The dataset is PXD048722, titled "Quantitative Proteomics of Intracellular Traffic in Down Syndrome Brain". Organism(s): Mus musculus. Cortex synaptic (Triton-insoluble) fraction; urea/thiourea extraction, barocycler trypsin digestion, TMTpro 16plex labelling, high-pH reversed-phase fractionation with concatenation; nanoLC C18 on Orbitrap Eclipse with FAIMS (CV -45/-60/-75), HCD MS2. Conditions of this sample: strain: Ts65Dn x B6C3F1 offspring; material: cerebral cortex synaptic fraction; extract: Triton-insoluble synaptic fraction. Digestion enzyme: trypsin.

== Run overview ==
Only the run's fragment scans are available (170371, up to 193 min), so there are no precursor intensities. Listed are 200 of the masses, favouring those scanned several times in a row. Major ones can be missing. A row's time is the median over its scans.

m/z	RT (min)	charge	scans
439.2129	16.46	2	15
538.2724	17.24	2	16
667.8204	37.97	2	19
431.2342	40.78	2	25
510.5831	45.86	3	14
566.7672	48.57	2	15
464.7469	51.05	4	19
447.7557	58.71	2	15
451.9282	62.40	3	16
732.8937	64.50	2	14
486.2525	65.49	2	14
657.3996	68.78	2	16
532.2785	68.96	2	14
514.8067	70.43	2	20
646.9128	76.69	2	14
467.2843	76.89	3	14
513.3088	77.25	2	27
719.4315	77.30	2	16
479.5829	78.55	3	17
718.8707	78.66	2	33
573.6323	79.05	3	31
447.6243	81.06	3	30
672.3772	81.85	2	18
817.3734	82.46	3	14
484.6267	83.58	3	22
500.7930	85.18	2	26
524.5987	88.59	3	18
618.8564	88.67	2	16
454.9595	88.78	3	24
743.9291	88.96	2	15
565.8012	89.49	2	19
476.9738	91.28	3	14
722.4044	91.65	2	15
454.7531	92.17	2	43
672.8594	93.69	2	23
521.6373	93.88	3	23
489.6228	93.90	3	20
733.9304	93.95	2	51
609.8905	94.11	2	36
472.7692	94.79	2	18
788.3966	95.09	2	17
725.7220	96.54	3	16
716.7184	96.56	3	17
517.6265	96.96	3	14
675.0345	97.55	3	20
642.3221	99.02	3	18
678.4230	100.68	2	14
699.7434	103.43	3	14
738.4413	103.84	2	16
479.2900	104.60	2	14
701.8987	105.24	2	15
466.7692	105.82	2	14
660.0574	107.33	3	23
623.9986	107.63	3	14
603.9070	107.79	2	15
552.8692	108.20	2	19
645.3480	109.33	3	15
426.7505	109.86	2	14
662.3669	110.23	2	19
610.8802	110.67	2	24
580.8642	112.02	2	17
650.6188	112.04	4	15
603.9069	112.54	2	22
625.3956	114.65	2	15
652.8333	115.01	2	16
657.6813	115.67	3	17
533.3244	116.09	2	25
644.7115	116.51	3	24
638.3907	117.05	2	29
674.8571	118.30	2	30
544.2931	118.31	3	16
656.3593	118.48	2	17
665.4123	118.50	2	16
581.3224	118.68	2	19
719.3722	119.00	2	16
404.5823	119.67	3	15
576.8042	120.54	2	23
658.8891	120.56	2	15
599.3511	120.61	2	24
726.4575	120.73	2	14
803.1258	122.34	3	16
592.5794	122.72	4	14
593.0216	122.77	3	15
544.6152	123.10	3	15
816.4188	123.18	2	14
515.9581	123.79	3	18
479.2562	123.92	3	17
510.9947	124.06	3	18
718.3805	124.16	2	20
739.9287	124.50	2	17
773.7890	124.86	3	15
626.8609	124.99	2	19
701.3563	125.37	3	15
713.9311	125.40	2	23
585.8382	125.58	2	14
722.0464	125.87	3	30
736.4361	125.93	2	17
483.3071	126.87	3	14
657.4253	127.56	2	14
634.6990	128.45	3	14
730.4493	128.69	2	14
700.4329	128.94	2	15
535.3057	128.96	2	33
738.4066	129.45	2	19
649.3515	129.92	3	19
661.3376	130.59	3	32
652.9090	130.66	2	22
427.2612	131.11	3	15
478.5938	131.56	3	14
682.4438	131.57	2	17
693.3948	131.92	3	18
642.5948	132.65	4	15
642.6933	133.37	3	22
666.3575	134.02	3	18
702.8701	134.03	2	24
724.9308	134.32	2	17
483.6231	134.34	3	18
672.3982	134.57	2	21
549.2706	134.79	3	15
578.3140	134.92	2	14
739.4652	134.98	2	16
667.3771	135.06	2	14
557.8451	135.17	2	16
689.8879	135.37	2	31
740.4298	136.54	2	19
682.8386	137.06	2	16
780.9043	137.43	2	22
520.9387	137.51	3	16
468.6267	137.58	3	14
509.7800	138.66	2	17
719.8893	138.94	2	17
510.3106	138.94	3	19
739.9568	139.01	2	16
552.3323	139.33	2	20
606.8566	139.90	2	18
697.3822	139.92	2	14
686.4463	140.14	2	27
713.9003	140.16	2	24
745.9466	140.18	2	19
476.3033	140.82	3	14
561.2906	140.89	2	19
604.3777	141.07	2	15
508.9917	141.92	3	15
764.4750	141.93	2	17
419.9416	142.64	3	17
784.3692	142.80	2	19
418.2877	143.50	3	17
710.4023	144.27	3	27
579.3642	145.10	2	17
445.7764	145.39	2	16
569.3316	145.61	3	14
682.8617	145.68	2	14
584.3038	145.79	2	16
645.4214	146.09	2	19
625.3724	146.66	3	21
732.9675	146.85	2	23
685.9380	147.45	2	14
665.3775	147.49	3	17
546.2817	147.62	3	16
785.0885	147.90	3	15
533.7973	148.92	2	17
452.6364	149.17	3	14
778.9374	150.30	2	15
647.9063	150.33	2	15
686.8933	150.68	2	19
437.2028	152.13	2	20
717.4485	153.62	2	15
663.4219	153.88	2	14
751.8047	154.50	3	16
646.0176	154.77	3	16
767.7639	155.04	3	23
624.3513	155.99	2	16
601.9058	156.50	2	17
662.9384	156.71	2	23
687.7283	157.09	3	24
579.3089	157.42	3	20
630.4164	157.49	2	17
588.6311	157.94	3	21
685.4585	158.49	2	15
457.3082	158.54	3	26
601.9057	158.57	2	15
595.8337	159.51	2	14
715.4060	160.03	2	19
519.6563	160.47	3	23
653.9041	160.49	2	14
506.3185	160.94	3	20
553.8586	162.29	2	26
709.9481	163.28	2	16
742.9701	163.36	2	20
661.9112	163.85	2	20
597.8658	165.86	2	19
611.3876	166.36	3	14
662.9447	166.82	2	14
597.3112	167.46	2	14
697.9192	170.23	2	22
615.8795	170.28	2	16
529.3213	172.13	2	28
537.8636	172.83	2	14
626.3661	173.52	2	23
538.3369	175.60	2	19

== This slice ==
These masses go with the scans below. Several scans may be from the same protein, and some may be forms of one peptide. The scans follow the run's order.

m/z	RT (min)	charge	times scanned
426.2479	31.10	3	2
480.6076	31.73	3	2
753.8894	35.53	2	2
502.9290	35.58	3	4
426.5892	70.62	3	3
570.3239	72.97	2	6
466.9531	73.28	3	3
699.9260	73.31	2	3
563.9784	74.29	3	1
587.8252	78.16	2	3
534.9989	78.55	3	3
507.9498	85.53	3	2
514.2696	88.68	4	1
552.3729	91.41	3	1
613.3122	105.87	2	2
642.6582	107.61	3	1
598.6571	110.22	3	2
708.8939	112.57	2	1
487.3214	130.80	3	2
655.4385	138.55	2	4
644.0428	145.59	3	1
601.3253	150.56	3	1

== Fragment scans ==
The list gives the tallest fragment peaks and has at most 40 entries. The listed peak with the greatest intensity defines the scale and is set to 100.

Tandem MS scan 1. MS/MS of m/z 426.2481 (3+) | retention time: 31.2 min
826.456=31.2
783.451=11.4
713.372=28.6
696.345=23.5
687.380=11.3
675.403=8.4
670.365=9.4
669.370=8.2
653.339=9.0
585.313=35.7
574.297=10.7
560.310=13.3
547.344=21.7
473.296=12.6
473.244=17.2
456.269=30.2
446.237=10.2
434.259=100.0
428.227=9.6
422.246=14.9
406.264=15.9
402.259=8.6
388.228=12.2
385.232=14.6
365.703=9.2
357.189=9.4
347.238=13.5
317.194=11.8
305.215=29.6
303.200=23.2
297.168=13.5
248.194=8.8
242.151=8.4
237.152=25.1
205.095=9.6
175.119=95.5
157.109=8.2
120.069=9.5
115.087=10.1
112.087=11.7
Peaks accounted for:
112.087,immonium R-NH3
157.109,y_1-H2O
175.119,y_1
237.152,y_4^2
242.151,LQ internal
305.215,tag ion
357.189,y_6-NH3^2
365.703,y_6^2
385.232,y_3-NH3
402.259,y_3
406.264,a_1
422.246,y_7^2
428.227,EAAR internal
434.259,b_1
456.269,y_4-NH3
473.296,y_4
547.344,b_2
585.313,y_5-NH3
675.403,b_3
713.372,y_6-NH3
826.456,y_7-NH3
Best match: (tmtpro)-ELQEAARR - 99%

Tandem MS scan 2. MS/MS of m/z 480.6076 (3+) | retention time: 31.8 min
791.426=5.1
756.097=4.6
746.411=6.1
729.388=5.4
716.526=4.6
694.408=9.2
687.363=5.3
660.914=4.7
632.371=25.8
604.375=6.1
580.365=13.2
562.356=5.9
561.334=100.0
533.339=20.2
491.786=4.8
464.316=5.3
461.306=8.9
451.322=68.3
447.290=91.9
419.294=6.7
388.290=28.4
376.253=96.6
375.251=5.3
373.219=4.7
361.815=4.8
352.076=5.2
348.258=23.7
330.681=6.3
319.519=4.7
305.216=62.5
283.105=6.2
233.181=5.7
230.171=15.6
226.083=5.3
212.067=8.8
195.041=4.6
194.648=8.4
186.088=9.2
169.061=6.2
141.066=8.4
Peaks accounted for:
186.088,AN internal
305.216,tag ion
348.258,a_1
376.253,b_1
419.294,a_2
447.290,b_2
451.322,y_1
533.339,a_3
561.334,b_3
562.356,y_2-H2O
580.365,y_2
604.375,a_4
632.371,b_4
694.408,y_3
729.388,b_5-NH3
746.411,b_5
791.426,y_4-NH3
Best match: (tmtpro)-AANANNEK(tmtpro) - 99%

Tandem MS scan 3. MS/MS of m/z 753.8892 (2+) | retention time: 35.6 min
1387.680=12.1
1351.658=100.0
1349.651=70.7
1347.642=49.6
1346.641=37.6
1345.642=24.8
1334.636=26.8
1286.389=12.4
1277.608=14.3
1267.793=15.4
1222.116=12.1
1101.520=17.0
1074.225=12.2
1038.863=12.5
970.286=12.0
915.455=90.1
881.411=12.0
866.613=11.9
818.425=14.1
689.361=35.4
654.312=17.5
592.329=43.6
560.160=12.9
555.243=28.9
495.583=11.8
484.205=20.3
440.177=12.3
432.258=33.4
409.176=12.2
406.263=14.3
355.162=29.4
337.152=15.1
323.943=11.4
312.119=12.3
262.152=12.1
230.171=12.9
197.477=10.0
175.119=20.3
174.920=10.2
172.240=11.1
Peaks accounted for:
175.119,y_1
262.152,y_2
337.152,PEQ-H2O internal
355.162,PEQ internal
406.263,b_1
432.258,y_4
484.205,EPEQ internal
555.243,PEQEA internal
592.329,b_3
654.312,PEQEAV internal
689.361,y_6
818.425,b_5
915.455,y_8
1101.520,y_10
Best match: (tmtpro)-TGEPEQEAVSR - 99%

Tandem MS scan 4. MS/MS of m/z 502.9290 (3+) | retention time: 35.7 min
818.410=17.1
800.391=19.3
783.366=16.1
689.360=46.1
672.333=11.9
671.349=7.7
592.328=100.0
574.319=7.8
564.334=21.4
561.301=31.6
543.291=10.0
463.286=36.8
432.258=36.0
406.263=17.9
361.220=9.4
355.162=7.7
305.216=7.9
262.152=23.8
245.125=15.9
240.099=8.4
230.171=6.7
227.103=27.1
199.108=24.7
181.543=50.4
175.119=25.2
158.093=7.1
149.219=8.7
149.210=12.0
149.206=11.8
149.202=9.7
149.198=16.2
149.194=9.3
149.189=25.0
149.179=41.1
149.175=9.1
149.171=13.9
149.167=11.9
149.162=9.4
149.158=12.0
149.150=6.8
Same neutral mass as scan 3, at another charge and at about the same time. Recurring here: that scan's b_1, b_3, y_1, y_2, y_4 and y_6.
Peaks accounted for:
158.093,y_1-NH3
175.119,y_1
199.108,EP-CO internal
227.103,EP internal
245.125,y_2-NH3
262.152,y_2
305.216,tag ion
355.162,PEQ internal
361.220,y_3
406.263,b_1
432.258,y_4
463.286,b_2
543.291,y_5-H2O
561.301,y_5
564.334,a_3
574.319,b_3-H2O
592.328,b_3
671.349,y_6-H2O
672.333,y_6-NH3
689.360,y_6
800.391,y_7-H2O
Best match: (tmtpro)-TGEPEQEAVSR - 99%

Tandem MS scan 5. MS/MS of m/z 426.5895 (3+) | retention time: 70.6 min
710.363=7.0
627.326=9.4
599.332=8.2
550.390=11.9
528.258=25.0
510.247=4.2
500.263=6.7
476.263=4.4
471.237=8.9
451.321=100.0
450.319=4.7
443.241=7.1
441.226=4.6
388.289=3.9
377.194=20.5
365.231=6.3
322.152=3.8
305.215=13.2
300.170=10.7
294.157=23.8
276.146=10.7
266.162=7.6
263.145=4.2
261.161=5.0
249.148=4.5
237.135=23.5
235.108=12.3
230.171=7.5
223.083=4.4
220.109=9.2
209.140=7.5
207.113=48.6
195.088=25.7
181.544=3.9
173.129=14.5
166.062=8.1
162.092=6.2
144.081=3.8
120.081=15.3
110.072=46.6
Peaks accounted for:
110.072,immonium H
120.081,immonium F
195.088,HG internal
207.113,a_2
209.140,VH-CO internal
235.108,b_2
237.135,VH internal
294.157,VHG internal
305.215,tag ion
441.226,FVHG internal
443.241,a_4
451.321,y_1
471.237,b_4
500.263,a_5
510.247,b_5-H2O
528.258,b_5
550.390,y_2
599.332,a_6
627.326,b_6
710.363,b_7-H2O
Best match: SFVHGVTVK(tmtpro) - 99%

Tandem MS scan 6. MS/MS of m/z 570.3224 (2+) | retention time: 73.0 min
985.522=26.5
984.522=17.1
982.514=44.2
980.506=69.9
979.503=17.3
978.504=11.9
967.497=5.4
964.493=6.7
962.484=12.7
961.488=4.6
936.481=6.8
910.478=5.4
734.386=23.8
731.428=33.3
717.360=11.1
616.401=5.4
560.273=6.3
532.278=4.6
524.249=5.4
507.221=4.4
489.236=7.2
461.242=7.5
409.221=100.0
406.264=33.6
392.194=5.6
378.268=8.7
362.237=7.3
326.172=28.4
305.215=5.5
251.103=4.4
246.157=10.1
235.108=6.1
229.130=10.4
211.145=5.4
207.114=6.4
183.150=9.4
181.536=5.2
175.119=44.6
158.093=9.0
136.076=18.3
Peaks accounted for:
136.076,immonium Y
158.093,y_1-NH3
175.119,y_1
183.150,PI-CO internal
207.114,YA-CO internal
211.145,PI internal
229.130,y_2-NH3
235.108,YA internal
246.157,y_2
305.215,tag ion
326.172,PID internal
378.268,a_1
392.194,y_3-NH3
406.264,b_1
409.221,y_3
489.236,PIDY internal
507.221,y_4-NH3
524.249,y_4
560.273,PIDYA internal
616.401,b_3
717.360,y_6-NH3
731.428,b_4
734.386,y_6
Best match: (tmtpro)-TPIDYAR - 85%; (tmtpro)-TPLDYAR - 15%

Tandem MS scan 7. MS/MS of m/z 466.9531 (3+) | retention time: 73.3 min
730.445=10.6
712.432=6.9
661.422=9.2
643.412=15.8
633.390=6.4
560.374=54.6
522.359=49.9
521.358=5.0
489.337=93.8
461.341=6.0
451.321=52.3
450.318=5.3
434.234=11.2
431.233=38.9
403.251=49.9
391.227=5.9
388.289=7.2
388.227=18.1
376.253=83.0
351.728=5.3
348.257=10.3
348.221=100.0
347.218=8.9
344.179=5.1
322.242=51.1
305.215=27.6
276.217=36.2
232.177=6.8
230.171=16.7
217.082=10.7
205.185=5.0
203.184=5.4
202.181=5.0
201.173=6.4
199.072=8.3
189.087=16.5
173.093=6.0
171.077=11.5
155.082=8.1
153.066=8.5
Peaks accounted for:
155.082,AT-H2O internal
171.077,TS-H2O internal
173.093,AT internal
189.087,TS internal
199.072,SE-H2O internal
217.082,SE internal
305.215,tag ion
348.257,a_1
376.253,b_1
451.321,y_1
461.341,a_2
489.337,b_2
522.359,y_2
560.374,b_3
633.390,y_3-H2O
643.412,b_4-H2O
661.422,b_4
730.445,b_5-H2O
Best match: (tmtpro)-ALATSEAK(tmtpro) - 99%

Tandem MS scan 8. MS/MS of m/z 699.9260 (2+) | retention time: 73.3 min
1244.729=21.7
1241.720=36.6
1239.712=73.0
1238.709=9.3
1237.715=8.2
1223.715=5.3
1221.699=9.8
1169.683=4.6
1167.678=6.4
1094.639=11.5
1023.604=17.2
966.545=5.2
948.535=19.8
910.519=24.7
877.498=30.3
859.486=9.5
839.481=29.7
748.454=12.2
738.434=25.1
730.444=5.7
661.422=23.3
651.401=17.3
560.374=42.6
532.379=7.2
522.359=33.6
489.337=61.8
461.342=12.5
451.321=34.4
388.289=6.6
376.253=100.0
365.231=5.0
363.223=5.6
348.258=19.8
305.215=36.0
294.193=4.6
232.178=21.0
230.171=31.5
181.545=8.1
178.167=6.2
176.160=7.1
Same neutral mass as scan 7, in a different charge state and at about the same time. Recurring here: that scan's b_1, b_2, b_3, b_4, y_1 and y_2.
Peaks accounted for:
305.215,tag ion
348.258,a_1
376.253,b_1
451.321,y_1
461.342,a_2
489.337,b_2
522.359,y_2
532.379,a_3
560.374,b_3
651.401,y_3
661.422,b_4
730.444,b_5-H2O
738.434,y_4
748.454,b_5
839.481,y_5
859.486,b_6-H2O
877.498,b_6
910.519,y_6
948.535,b_7
1023.604,y_7
Best match: (tmtpro)-ALATSEAK(tmtpro) - 99%

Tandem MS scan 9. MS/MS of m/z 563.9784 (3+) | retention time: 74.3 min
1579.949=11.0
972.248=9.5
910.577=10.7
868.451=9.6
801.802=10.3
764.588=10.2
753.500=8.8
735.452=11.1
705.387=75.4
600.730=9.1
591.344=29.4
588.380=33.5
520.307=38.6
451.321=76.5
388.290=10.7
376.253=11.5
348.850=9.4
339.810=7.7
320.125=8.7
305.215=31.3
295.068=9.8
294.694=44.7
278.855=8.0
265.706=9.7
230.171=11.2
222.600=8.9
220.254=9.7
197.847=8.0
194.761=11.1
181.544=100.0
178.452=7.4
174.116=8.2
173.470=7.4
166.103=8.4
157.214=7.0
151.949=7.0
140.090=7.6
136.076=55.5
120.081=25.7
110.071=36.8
Peaks accounted for:
110.071,immonium H
120.081,immonium F
136.076,immonium Y
294.694,y_2^2
305.215,tag ion
376.253,b_1
451.321,y_1
520.307,b_3
588.380,y_2
591.344,b_4
705.387,b_5
735.452,y_3
868.451,b_6
Best match: (tmtpro)-ASGANYSFHK(tmtpro) - 99%

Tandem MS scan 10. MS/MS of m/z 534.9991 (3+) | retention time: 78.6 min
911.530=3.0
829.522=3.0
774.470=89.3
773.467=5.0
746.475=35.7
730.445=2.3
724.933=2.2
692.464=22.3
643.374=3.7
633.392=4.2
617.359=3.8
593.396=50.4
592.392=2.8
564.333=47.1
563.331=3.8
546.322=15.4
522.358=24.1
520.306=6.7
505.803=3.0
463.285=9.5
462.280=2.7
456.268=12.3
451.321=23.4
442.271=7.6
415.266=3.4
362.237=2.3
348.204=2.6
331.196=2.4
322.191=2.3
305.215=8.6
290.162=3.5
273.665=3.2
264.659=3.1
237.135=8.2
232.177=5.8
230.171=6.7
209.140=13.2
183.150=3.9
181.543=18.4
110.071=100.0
Peaks accounted for:
110.071,immonium H
209.140,HV-CO internal
237.135,HV internal
305.215,tag ion
348.204,PLH internal
362.237,b_1
415.266,y_5^2
451.321,y_1
456.268,b_6^2
463.285,b_2
505.803,b_7^2
522.358,y_2
546.322,b_3-H2O
564.333,b_3
593.396,y_3
643.374,b_4-H2O
692.464,y_4
746.475,a_5
774.470,b_5
829.522,y_5
911.530,b_6
Best match: (tmtpro)-GTTPLHVAAK(tmtpro) - 99%

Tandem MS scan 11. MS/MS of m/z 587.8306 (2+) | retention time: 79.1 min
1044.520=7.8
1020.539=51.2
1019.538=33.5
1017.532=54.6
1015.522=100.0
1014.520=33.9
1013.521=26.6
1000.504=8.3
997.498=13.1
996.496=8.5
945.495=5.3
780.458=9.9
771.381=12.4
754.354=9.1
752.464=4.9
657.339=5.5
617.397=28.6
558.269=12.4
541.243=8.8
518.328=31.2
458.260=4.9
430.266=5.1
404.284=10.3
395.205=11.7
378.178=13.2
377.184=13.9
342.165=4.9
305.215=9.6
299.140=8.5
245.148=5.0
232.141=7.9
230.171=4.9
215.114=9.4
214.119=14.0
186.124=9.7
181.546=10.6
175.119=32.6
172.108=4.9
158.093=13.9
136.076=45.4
Peaks accounted for:
136.076,immonium Y
158.093,y_1-NH3
175.119,y_1
215.114,y_2-NH3
232.141,y_2
305.215,tag ion
377.184,NVY internal
378.178,y_3-NH3
395.205,y_3
404.284,b_1
518.328,b_2
541.243,y_4-NH3
558.269,y_4
617.397,b_3
657.339,y_5
752.464,a_4
754.354,y_6-NH3
771.381,y_6
780.458,b_4
Best match: (tmtpro)-VNVYYGR - 99%

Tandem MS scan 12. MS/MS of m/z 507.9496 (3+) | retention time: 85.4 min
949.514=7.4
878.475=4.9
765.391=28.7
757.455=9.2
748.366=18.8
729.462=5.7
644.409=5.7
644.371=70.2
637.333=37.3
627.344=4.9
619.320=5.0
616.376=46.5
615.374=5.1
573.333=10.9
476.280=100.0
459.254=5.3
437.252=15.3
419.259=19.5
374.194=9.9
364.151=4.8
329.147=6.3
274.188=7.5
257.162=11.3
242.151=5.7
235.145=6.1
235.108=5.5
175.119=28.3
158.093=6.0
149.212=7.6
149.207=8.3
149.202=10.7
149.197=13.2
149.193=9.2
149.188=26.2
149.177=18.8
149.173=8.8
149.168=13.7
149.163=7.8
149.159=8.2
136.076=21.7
Peaks accounted for:
136.076,immonium Y
158.093,y_1-NH3
175.119,y_1
235.108,AY internal
242.151,LQ internal
257.162,y_2-NH3
274.188,y_2
329.147,QEA internal
364.151,EAY internal
374.194,y_6-H2O^2
419.259,b_1
437.252,y_3
459.254,b_2-NH3
476.280,b_2
573.333,b_3
616.376,a_4
619.320,y_5-H2O
627.344,b_4-NH3
637.333,y_5
644.371,b_4
729.462,a_5
748.366,y_6-NH3
757.455,b_5
765.391,y_6
878.475,y_7
949.514,y_8
Best match: (tmtpro)-NGPALQEAYVR - 99%

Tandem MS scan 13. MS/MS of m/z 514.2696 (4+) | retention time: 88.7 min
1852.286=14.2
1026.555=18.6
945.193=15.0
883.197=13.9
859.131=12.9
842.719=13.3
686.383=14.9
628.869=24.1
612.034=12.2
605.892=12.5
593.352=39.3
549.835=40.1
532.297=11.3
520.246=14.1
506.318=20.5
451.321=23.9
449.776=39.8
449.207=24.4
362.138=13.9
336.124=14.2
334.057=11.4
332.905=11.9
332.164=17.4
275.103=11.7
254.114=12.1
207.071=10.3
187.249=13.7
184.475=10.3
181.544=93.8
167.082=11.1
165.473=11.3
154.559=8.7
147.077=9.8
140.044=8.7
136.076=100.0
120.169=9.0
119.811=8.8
Peaks accounted for:
136.076,immonium Y
332.164,M(ox)LA internal
336.124,b_3
449.207,b_4
449.776,y_4^2
451.321,y_1
506.318,y_5^2
520.246,b_5
549.835,y_6^2
593.352,y_7^2
628.869,y_8^2
686.383,y_9^2
Best match: STM(ox)LAYDASSIQYRK(tmtpro) - 99%

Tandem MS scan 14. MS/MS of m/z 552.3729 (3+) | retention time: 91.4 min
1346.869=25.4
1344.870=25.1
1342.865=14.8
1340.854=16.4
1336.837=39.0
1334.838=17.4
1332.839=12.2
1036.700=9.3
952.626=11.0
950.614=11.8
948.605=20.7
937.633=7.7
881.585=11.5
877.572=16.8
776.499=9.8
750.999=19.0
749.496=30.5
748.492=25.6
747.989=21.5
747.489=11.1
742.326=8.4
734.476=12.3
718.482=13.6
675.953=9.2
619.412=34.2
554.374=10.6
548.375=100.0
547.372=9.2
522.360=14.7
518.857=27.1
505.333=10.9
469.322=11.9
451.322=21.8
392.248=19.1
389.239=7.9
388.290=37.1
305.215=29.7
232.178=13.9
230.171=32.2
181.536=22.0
Peaks accounted for:
305.215,tag ion
392.248,b_1
451.322,y_1
469.322,b_3^2
505.333,y_2-NH3
518.857,b_4^2
522.360,y_2
619.412,y_3
718.482,y_4
937.633,b_3
1036.700,b_4
Best match: (tmtpro)-SK(tmtpro)IVPAK(tmtpro) - 98%

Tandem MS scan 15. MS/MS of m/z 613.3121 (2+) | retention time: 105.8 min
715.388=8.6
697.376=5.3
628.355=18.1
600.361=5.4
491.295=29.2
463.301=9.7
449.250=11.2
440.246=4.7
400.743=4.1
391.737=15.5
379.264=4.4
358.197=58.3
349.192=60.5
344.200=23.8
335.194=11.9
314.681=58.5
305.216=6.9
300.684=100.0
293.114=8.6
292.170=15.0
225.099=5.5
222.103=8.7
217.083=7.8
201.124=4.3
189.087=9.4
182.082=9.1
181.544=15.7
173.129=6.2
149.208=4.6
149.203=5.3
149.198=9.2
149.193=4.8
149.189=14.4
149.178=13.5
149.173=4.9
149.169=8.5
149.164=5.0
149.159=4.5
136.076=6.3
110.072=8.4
Peaks accounted for: none
Best match: unassigned

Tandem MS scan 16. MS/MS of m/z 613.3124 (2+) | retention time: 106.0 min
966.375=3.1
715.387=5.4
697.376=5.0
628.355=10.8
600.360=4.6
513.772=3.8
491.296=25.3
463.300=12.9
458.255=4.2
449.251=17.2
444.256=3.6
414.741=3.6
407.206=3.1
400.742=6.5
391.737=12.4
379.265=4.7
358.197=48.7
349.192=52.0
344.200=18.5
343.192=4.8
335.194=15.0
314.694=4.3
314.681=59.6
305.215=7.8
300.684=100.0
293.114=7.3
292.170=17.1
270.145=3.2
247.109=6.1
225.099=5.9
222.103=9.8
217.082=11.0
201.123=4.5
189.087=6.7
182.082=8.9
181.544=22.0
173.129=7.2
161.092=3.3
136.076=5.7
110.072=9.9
Peaks accounted for:
110.072,immonium H
136.076,immonium Y
182.082,y_1
293.114,y_2-H2O
305.215,tag ion
414.741,b_4^2
449.251,b_5-H2O^2
458.255,b_5^2
463.300,a_1
491.296,b_1
513.772,b_6-H2O^2
600.360,a_2
628.355,b_2
697.376,b_3-H2O
715.387,b_3
Best match: (tmtpro)-WHSLSEY - 85%; something unlisted - 15%

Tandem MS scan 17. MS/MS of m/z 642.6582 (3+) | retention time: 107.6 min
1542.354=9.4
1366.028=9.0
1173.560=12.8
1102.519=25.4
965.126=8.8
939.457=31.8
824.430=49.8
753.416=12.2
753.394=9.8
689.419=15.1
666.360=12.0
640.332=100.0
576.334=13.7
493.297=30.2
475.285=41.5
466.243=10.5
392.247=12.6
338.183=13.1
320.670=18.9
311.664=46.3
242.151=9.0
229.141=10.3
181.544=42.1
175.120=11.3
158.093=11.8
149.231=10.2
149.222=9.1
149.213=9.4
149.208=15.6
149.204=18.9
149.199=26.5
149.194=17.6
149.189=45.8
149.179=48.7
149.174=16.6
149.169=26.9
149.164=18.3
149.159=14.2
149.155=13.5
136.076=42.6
Peaks accounted for:
136.076,immonium Y
158.093,y_1-NH3
175.120,y_1
242.151,IQ internal
338.183,y_2
392.247,b_1
466.243,y_3
475.285,b_2-H2O
493.297,b_2
576.334,b_3-CH4SO
640.332,b_3
666.360,y_5
689.419,b_4-CH4SO
753.394,y_6
753.416,b_4
824.430,y_7
939.457,y_8
Best match: (tmtpro)-STM(ox)LAYDASSIQYR - 99%

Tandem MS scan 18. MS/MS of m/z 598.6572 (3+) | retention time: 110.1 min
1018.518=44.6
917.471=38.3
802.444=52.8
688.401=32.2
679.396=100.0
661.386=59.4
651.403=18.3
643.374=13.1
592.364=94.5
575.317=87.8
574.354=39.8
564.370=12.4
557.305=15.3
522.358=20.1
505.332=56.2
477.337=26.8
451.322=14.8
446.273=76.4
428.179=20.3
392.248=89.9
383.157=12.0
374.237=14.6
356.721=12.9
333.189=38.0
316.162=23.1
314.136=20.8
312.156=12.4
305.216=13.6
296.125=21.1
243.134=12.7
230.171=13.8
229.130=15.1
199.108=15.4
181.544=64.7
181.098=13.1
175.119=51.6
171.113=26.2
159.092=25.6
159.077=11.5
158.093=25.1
Peaks accounted for:
158.093,y_1-NH3
159.077,SA internal
171.113,PT-CO internal
175.119,y_1
181.098,PT-H2O internal
199.108,PT internal
229.130,y_2-NH3
243.134,LE internal
296.125,PTD-H2O internal
305.216,tag ion
314.136,PTD internal
316.162,y_3-NH3
333.189,y_3
392.248,b_1
428.179,PTDN internal
446.273,y_4
477.337,a_2
505.332,b_2
557.305,y_5-H2O
564.370,a_3
574.354,b_3-H2O
575.317,y_5
592.364,b_3
651.403,a_4
661.386,b_4-H2O
679.396,b_4
688.401,y_6
802.444,y_7
917.471,y_8
1018.518,y_9
Best match: (tmtpro)-SLSSPTDNLELSAR - 99%

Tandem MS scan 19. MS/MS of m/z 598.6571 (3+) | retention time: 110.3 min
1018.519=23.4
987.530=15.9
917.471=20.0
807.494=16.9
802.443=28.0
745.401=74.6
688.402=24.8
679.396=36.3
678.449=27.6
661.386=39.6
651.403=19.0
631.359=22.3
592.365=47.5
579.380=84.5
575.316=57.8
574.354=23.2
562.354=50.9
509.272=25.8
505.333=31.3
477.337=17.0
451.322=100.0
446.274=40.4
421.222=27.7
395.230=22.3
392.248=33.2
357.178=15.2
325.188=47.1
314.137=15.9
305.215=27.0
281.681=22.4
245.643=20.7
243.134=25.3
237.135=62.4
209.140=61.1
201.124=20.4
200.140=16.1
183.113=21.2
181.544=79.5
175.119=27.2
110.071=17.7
Same precursor as scan 18 and at about the same time. Recurring here: scan 18's b_4, y_1, y_4, y_5, y_6, y_7, y_8 and y_9.
Peaks accounted for:
175.119,y_1
305.215,tag ion
314.137,PTD internal
357.178,NLE internal
392.248,b_1
446.274,y_4
477.337,a_2
505.333,b_2
574.354,b_3-H2O
575.316,y_5
592.365,b_3
651.403,a_4
661.386,b_4-H2O
679.396,b_4
688.402,y_6
802.443,y_7
917.471,y_8
1018.519,y_9
Best match: (tmtpro)-SLSSPTDNLELSAR - 99%

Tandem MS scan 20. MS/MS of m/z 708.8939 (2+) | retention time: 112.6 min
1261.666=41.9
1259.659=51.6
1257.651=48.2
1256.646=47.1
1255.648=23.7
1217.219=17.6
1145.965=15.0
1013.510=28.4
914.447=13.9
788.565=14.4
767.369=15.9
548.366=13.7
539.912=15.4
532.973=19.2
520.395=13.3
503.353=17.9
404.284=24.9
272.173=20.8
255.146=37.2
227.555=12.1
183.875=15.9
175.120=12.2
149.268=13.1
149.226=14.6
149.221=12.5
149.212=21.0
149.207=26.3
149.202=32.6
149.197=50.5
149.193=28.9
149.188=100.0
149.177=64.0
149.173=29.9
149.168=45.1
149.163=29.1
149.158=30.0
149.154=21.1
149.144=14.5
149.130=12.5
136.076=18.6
Peaks accounted for:
136.076,immonium Y
175.120,y_1
255.146,y_2-NH3
272.173,y_2
404.284,b_1
503.353,b_2
767.369,y_7
914.447,y_8
1013.510,y_9
Best match: (tmtpro)-VVFSTGSYPR - 99%

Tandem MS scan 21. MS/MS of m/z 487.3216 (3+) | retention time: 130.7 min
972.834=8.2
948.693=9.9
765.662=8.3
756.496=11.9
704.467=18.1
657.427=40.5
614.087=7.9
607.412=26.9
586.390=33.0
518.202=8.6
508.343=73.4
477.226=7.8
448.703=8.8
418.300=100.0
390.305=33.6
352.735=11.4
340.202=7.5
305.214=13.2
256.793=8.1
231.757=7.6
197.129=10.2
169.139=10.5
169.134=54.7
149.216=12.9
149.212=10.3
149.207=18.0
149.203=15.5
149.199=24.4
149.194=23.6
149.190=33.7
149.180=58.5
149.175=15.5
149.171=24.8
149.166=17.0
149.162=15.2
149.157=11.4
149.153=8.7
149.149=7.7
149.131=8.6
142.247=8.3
Peaks accounted for:
169.134,VP-CO internal
197.129,VP internal
305.214,tag ion
352.735,y_4^2
390.305,a_1
418.300,b_1
508.343,y_2
586.390,b_3
607.412,y_3
657.427,b_4
704.467,y_4
756.496,b_5
Best match: (tmtpro)-IPAAVPVGK(tmtpro) - 99%

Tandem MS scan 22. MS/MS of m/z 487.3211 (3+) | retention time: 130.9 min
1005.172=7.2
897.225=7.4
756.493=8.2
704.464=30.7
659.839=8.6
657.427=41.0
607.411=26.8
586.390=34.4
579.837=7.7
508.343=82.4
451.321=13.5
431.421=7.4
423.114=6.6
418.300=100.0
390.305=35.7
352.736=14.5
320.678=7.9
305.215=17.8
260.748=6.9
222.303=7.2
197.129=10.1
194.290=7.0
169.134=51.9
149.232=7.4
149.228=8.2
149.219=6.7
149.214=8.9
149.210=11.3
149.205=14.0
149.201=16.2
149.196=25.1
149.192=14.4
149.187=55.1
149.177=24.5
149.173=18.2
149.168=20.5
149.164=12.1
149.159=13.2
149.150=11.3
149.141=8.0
Same precursor as scan 21 and at about the same time. Shared peaks include scan 21's b_1, b_3, b_4, b_5, y_2, y_3, y_4 and y_4^2.
Peaks accounted for:
169.134,VP-CO internal
197.129,VP internal
305.215,tag ion
352.736,y_4^2
390.305,a_1
418.300,b_1
451.321,y_1
508.343,y_2
586.390,b_3
607.411,y_3
657.427,b_4
704.464,y_4
756.493,b_5
Best match: (tmtpro)-IPAAVPVGK(tmtpro) - 99%

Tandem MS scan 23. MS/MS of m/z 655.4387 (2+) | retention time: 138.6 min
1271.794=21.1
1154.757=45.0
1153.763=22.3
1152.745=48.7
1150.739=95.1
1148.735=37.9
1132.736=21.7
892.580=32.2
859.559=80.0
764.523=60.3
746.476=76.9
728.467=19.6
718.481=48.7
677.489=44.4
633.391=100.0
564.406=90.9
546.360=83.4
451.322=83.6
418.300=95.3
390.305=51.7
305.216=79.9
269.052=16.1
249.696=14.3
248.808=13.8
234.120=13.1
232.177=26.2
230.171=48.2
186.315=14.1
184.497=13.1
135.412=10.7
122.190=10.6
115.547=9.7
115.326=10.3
Peaks accounted for:
305.216,tag ion
390.305,a_1
418.300,b_1
451.322,y_1
546.360,b_3
564.406,y_2
633.391,b_4
677.489,y_3
718.481,a_5
728.467,b_5-H2O
746.476,b_5
764.523,y_4
859.559,b_6
892.580,y_6
Best match: (tmtpro)-IAGSIIK(tmtpro) - 98%

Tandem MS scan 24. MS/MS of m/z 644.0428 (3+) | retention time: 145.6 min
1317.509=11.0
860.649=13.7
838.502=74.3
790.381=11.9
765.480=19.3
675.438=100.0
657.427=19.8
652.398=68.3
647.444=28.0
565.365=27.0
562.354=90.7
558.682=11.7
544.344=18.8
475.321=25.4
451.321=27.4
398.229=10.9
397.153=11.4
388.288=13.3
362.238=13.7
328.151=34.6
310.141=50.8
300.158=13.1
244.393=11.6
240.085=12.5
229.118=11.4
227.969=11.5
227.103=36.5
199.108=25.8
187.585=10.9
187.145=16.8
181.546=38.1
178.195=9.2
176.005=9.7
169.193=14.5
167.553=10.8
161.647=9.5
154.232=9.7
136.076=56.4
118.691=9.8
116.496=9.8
Peaks accounted for:
136.076,immonium Y
199.108,PE-CO internal
227.103,PE internal
310.141,PET-H2O internal
328.151,PET internal
362.238,b_1
451.321,y_1
475.321,b_2
544.344,b_3-H2O
562.354,b_3
565.365,y_2
647.444,a_4
652.398,y_3
657.427,b_4-H2O
675.438,b_4
765.480,y_4
838.502,b_5
Best match: (tmtpro)-GISIYPETLSNK(tmtpro) - 99%

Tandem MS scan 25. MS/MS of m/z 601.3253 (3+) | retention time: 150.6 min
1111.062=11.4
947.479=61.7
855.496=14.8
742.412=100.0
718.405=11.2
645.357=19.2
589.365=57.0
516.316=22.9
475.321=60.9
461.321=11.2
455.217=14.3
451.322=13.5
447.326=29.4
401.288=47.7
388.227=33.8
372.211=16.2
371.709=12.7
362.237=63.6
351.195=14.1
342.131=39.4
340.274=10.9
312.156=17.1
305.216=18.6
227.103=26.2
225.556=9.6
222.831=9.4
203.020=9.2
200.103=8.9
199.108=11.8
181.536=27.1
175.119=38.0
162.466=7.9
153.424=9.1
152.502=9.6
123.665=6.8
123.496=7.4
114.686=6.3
Peaks accounted for:
175.119,y_1
199.108,PE-CO internal
227.103,PE internal
305.216,tag ion
342.131,PED internal
362.237,b_1
371.709,y_6^2
401.288,y_3
447.326,a_2
455.217,DLPE internal
475.321,b_2
516.316,y_4
589.365,b_3
645.357,y_5
718.405,b_4
742.412,y_6
855.496,y_7
947.479,b_7
Best match: (tmtpro)-GINEGGDLPEDLLR - 99%

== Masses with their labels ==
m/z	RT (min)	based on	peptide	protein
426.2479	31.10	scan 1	(tmtpro)-ELQEAARR	Dbnl
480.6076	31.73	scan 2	(tmtpro)-AANANNEK(tmtpro)	Gabrb2
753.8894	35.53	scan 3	(tmtpro)-TGEPEQEAVSR	Dbnl
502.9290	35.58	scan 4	(tmtpro)-TGEPEQEAVSR	Dbnl
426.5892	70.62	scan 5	SFVHGVTVK(tmtpro)	Gabrb2 (or a close relative)
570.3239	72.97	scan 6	(tmtpro)-TPIDYAR	Git1 (or a close relative)
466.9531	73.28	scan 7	(tmtpro)-ALATSEAK(tmtpro)	Git1
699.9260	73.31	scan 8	(tmtpro)-ALATSEAK(tmtpro)	Git1
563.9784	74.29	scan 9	(tmtpro)-ASGANYSFHK(tmtpro)	Dbnl
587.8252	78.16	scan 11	(tmtpro)-VNVYYGR	Syt11
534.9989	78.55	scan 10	(tmtpro)-GTTPLHVAAK(tmtpro)	Git1
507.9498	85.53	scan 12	(tmtpro)-NGPALQEAYVR	Dbnl
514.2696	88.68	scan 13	STM(ox)LAYDASSIQYRK(tmtpro)	Gabrb2
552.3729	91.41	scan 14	(tmtpro)-SK(tmtpro)IVPAK(tmtpro)	Fsip2
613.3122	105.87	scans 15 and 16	(tmtpro)-WHSLSEY	Syt11
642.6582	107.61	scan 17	(tmtpro)-STM(ox)LAYDASSIQYR	Gabrb2
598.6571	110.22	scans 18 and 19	(tmtpro)-SLSSPTDNLELSAR	Git1
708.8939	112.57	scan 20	(tmtpro)-VVFSTGSYPR	Gabrb2
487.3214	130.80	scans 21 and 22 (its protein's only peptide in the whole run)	(tmtpro)-IPAAVPVGK(tmtpro)	Jam3 (rests on one peptide)
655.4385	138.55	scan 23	(tmtpro)-IAGSIIK(tmtpro)	Fsip2
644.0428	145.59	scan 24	(tmtpro)-GISIYPETLSNK(tmtpro)	Syt11
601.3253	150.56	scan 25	(tmtpro)-GINEGGDLPEDLLR	Cyth2

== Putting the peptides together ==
- Scans 1, 3, 4, 9 and 12: 4 peptides of Drebrin-like protein (Dbnl, Q62418). These scans cover residues 8-18, 135-144, 213-220 and 240-250 of its 436 residues.
- Scans 2, 5, 13, 17 and 20: 5 peptides of Gamma-aminobutyric acid receptor subunit beta-2 (Gabrb2, P63137). These scans cover residues 128-136, 222-231, 345-352 and 429-443 of its 512 residues. 1 of the peptides could also come from a close relative.
- Scans 6, 7, 8, 10, 18 and 19: 4 peptides of ARF GTPase-activating protein GIT1 (Git1, Q68FF6). These scans cover residues 167-176, 202-208, 368-381 and 441-448 of its 770 residues. 1 of the peptides could also come from a close relative.
- Scans 11, 16 and 24: 3 peptides of Synaptotagmin-11 (Syt11, Q9R0N3). These scans cover residues 61-72, 333-339 and 424-430 of its 430 residues.
- Scans 14 and 23: 2 peptides of Fibrous sheath-interacting protein 2 (Fsip2, A2ARZ3). These scans cover residues 5238-5244 and 5877-5883 of its 6995 residues.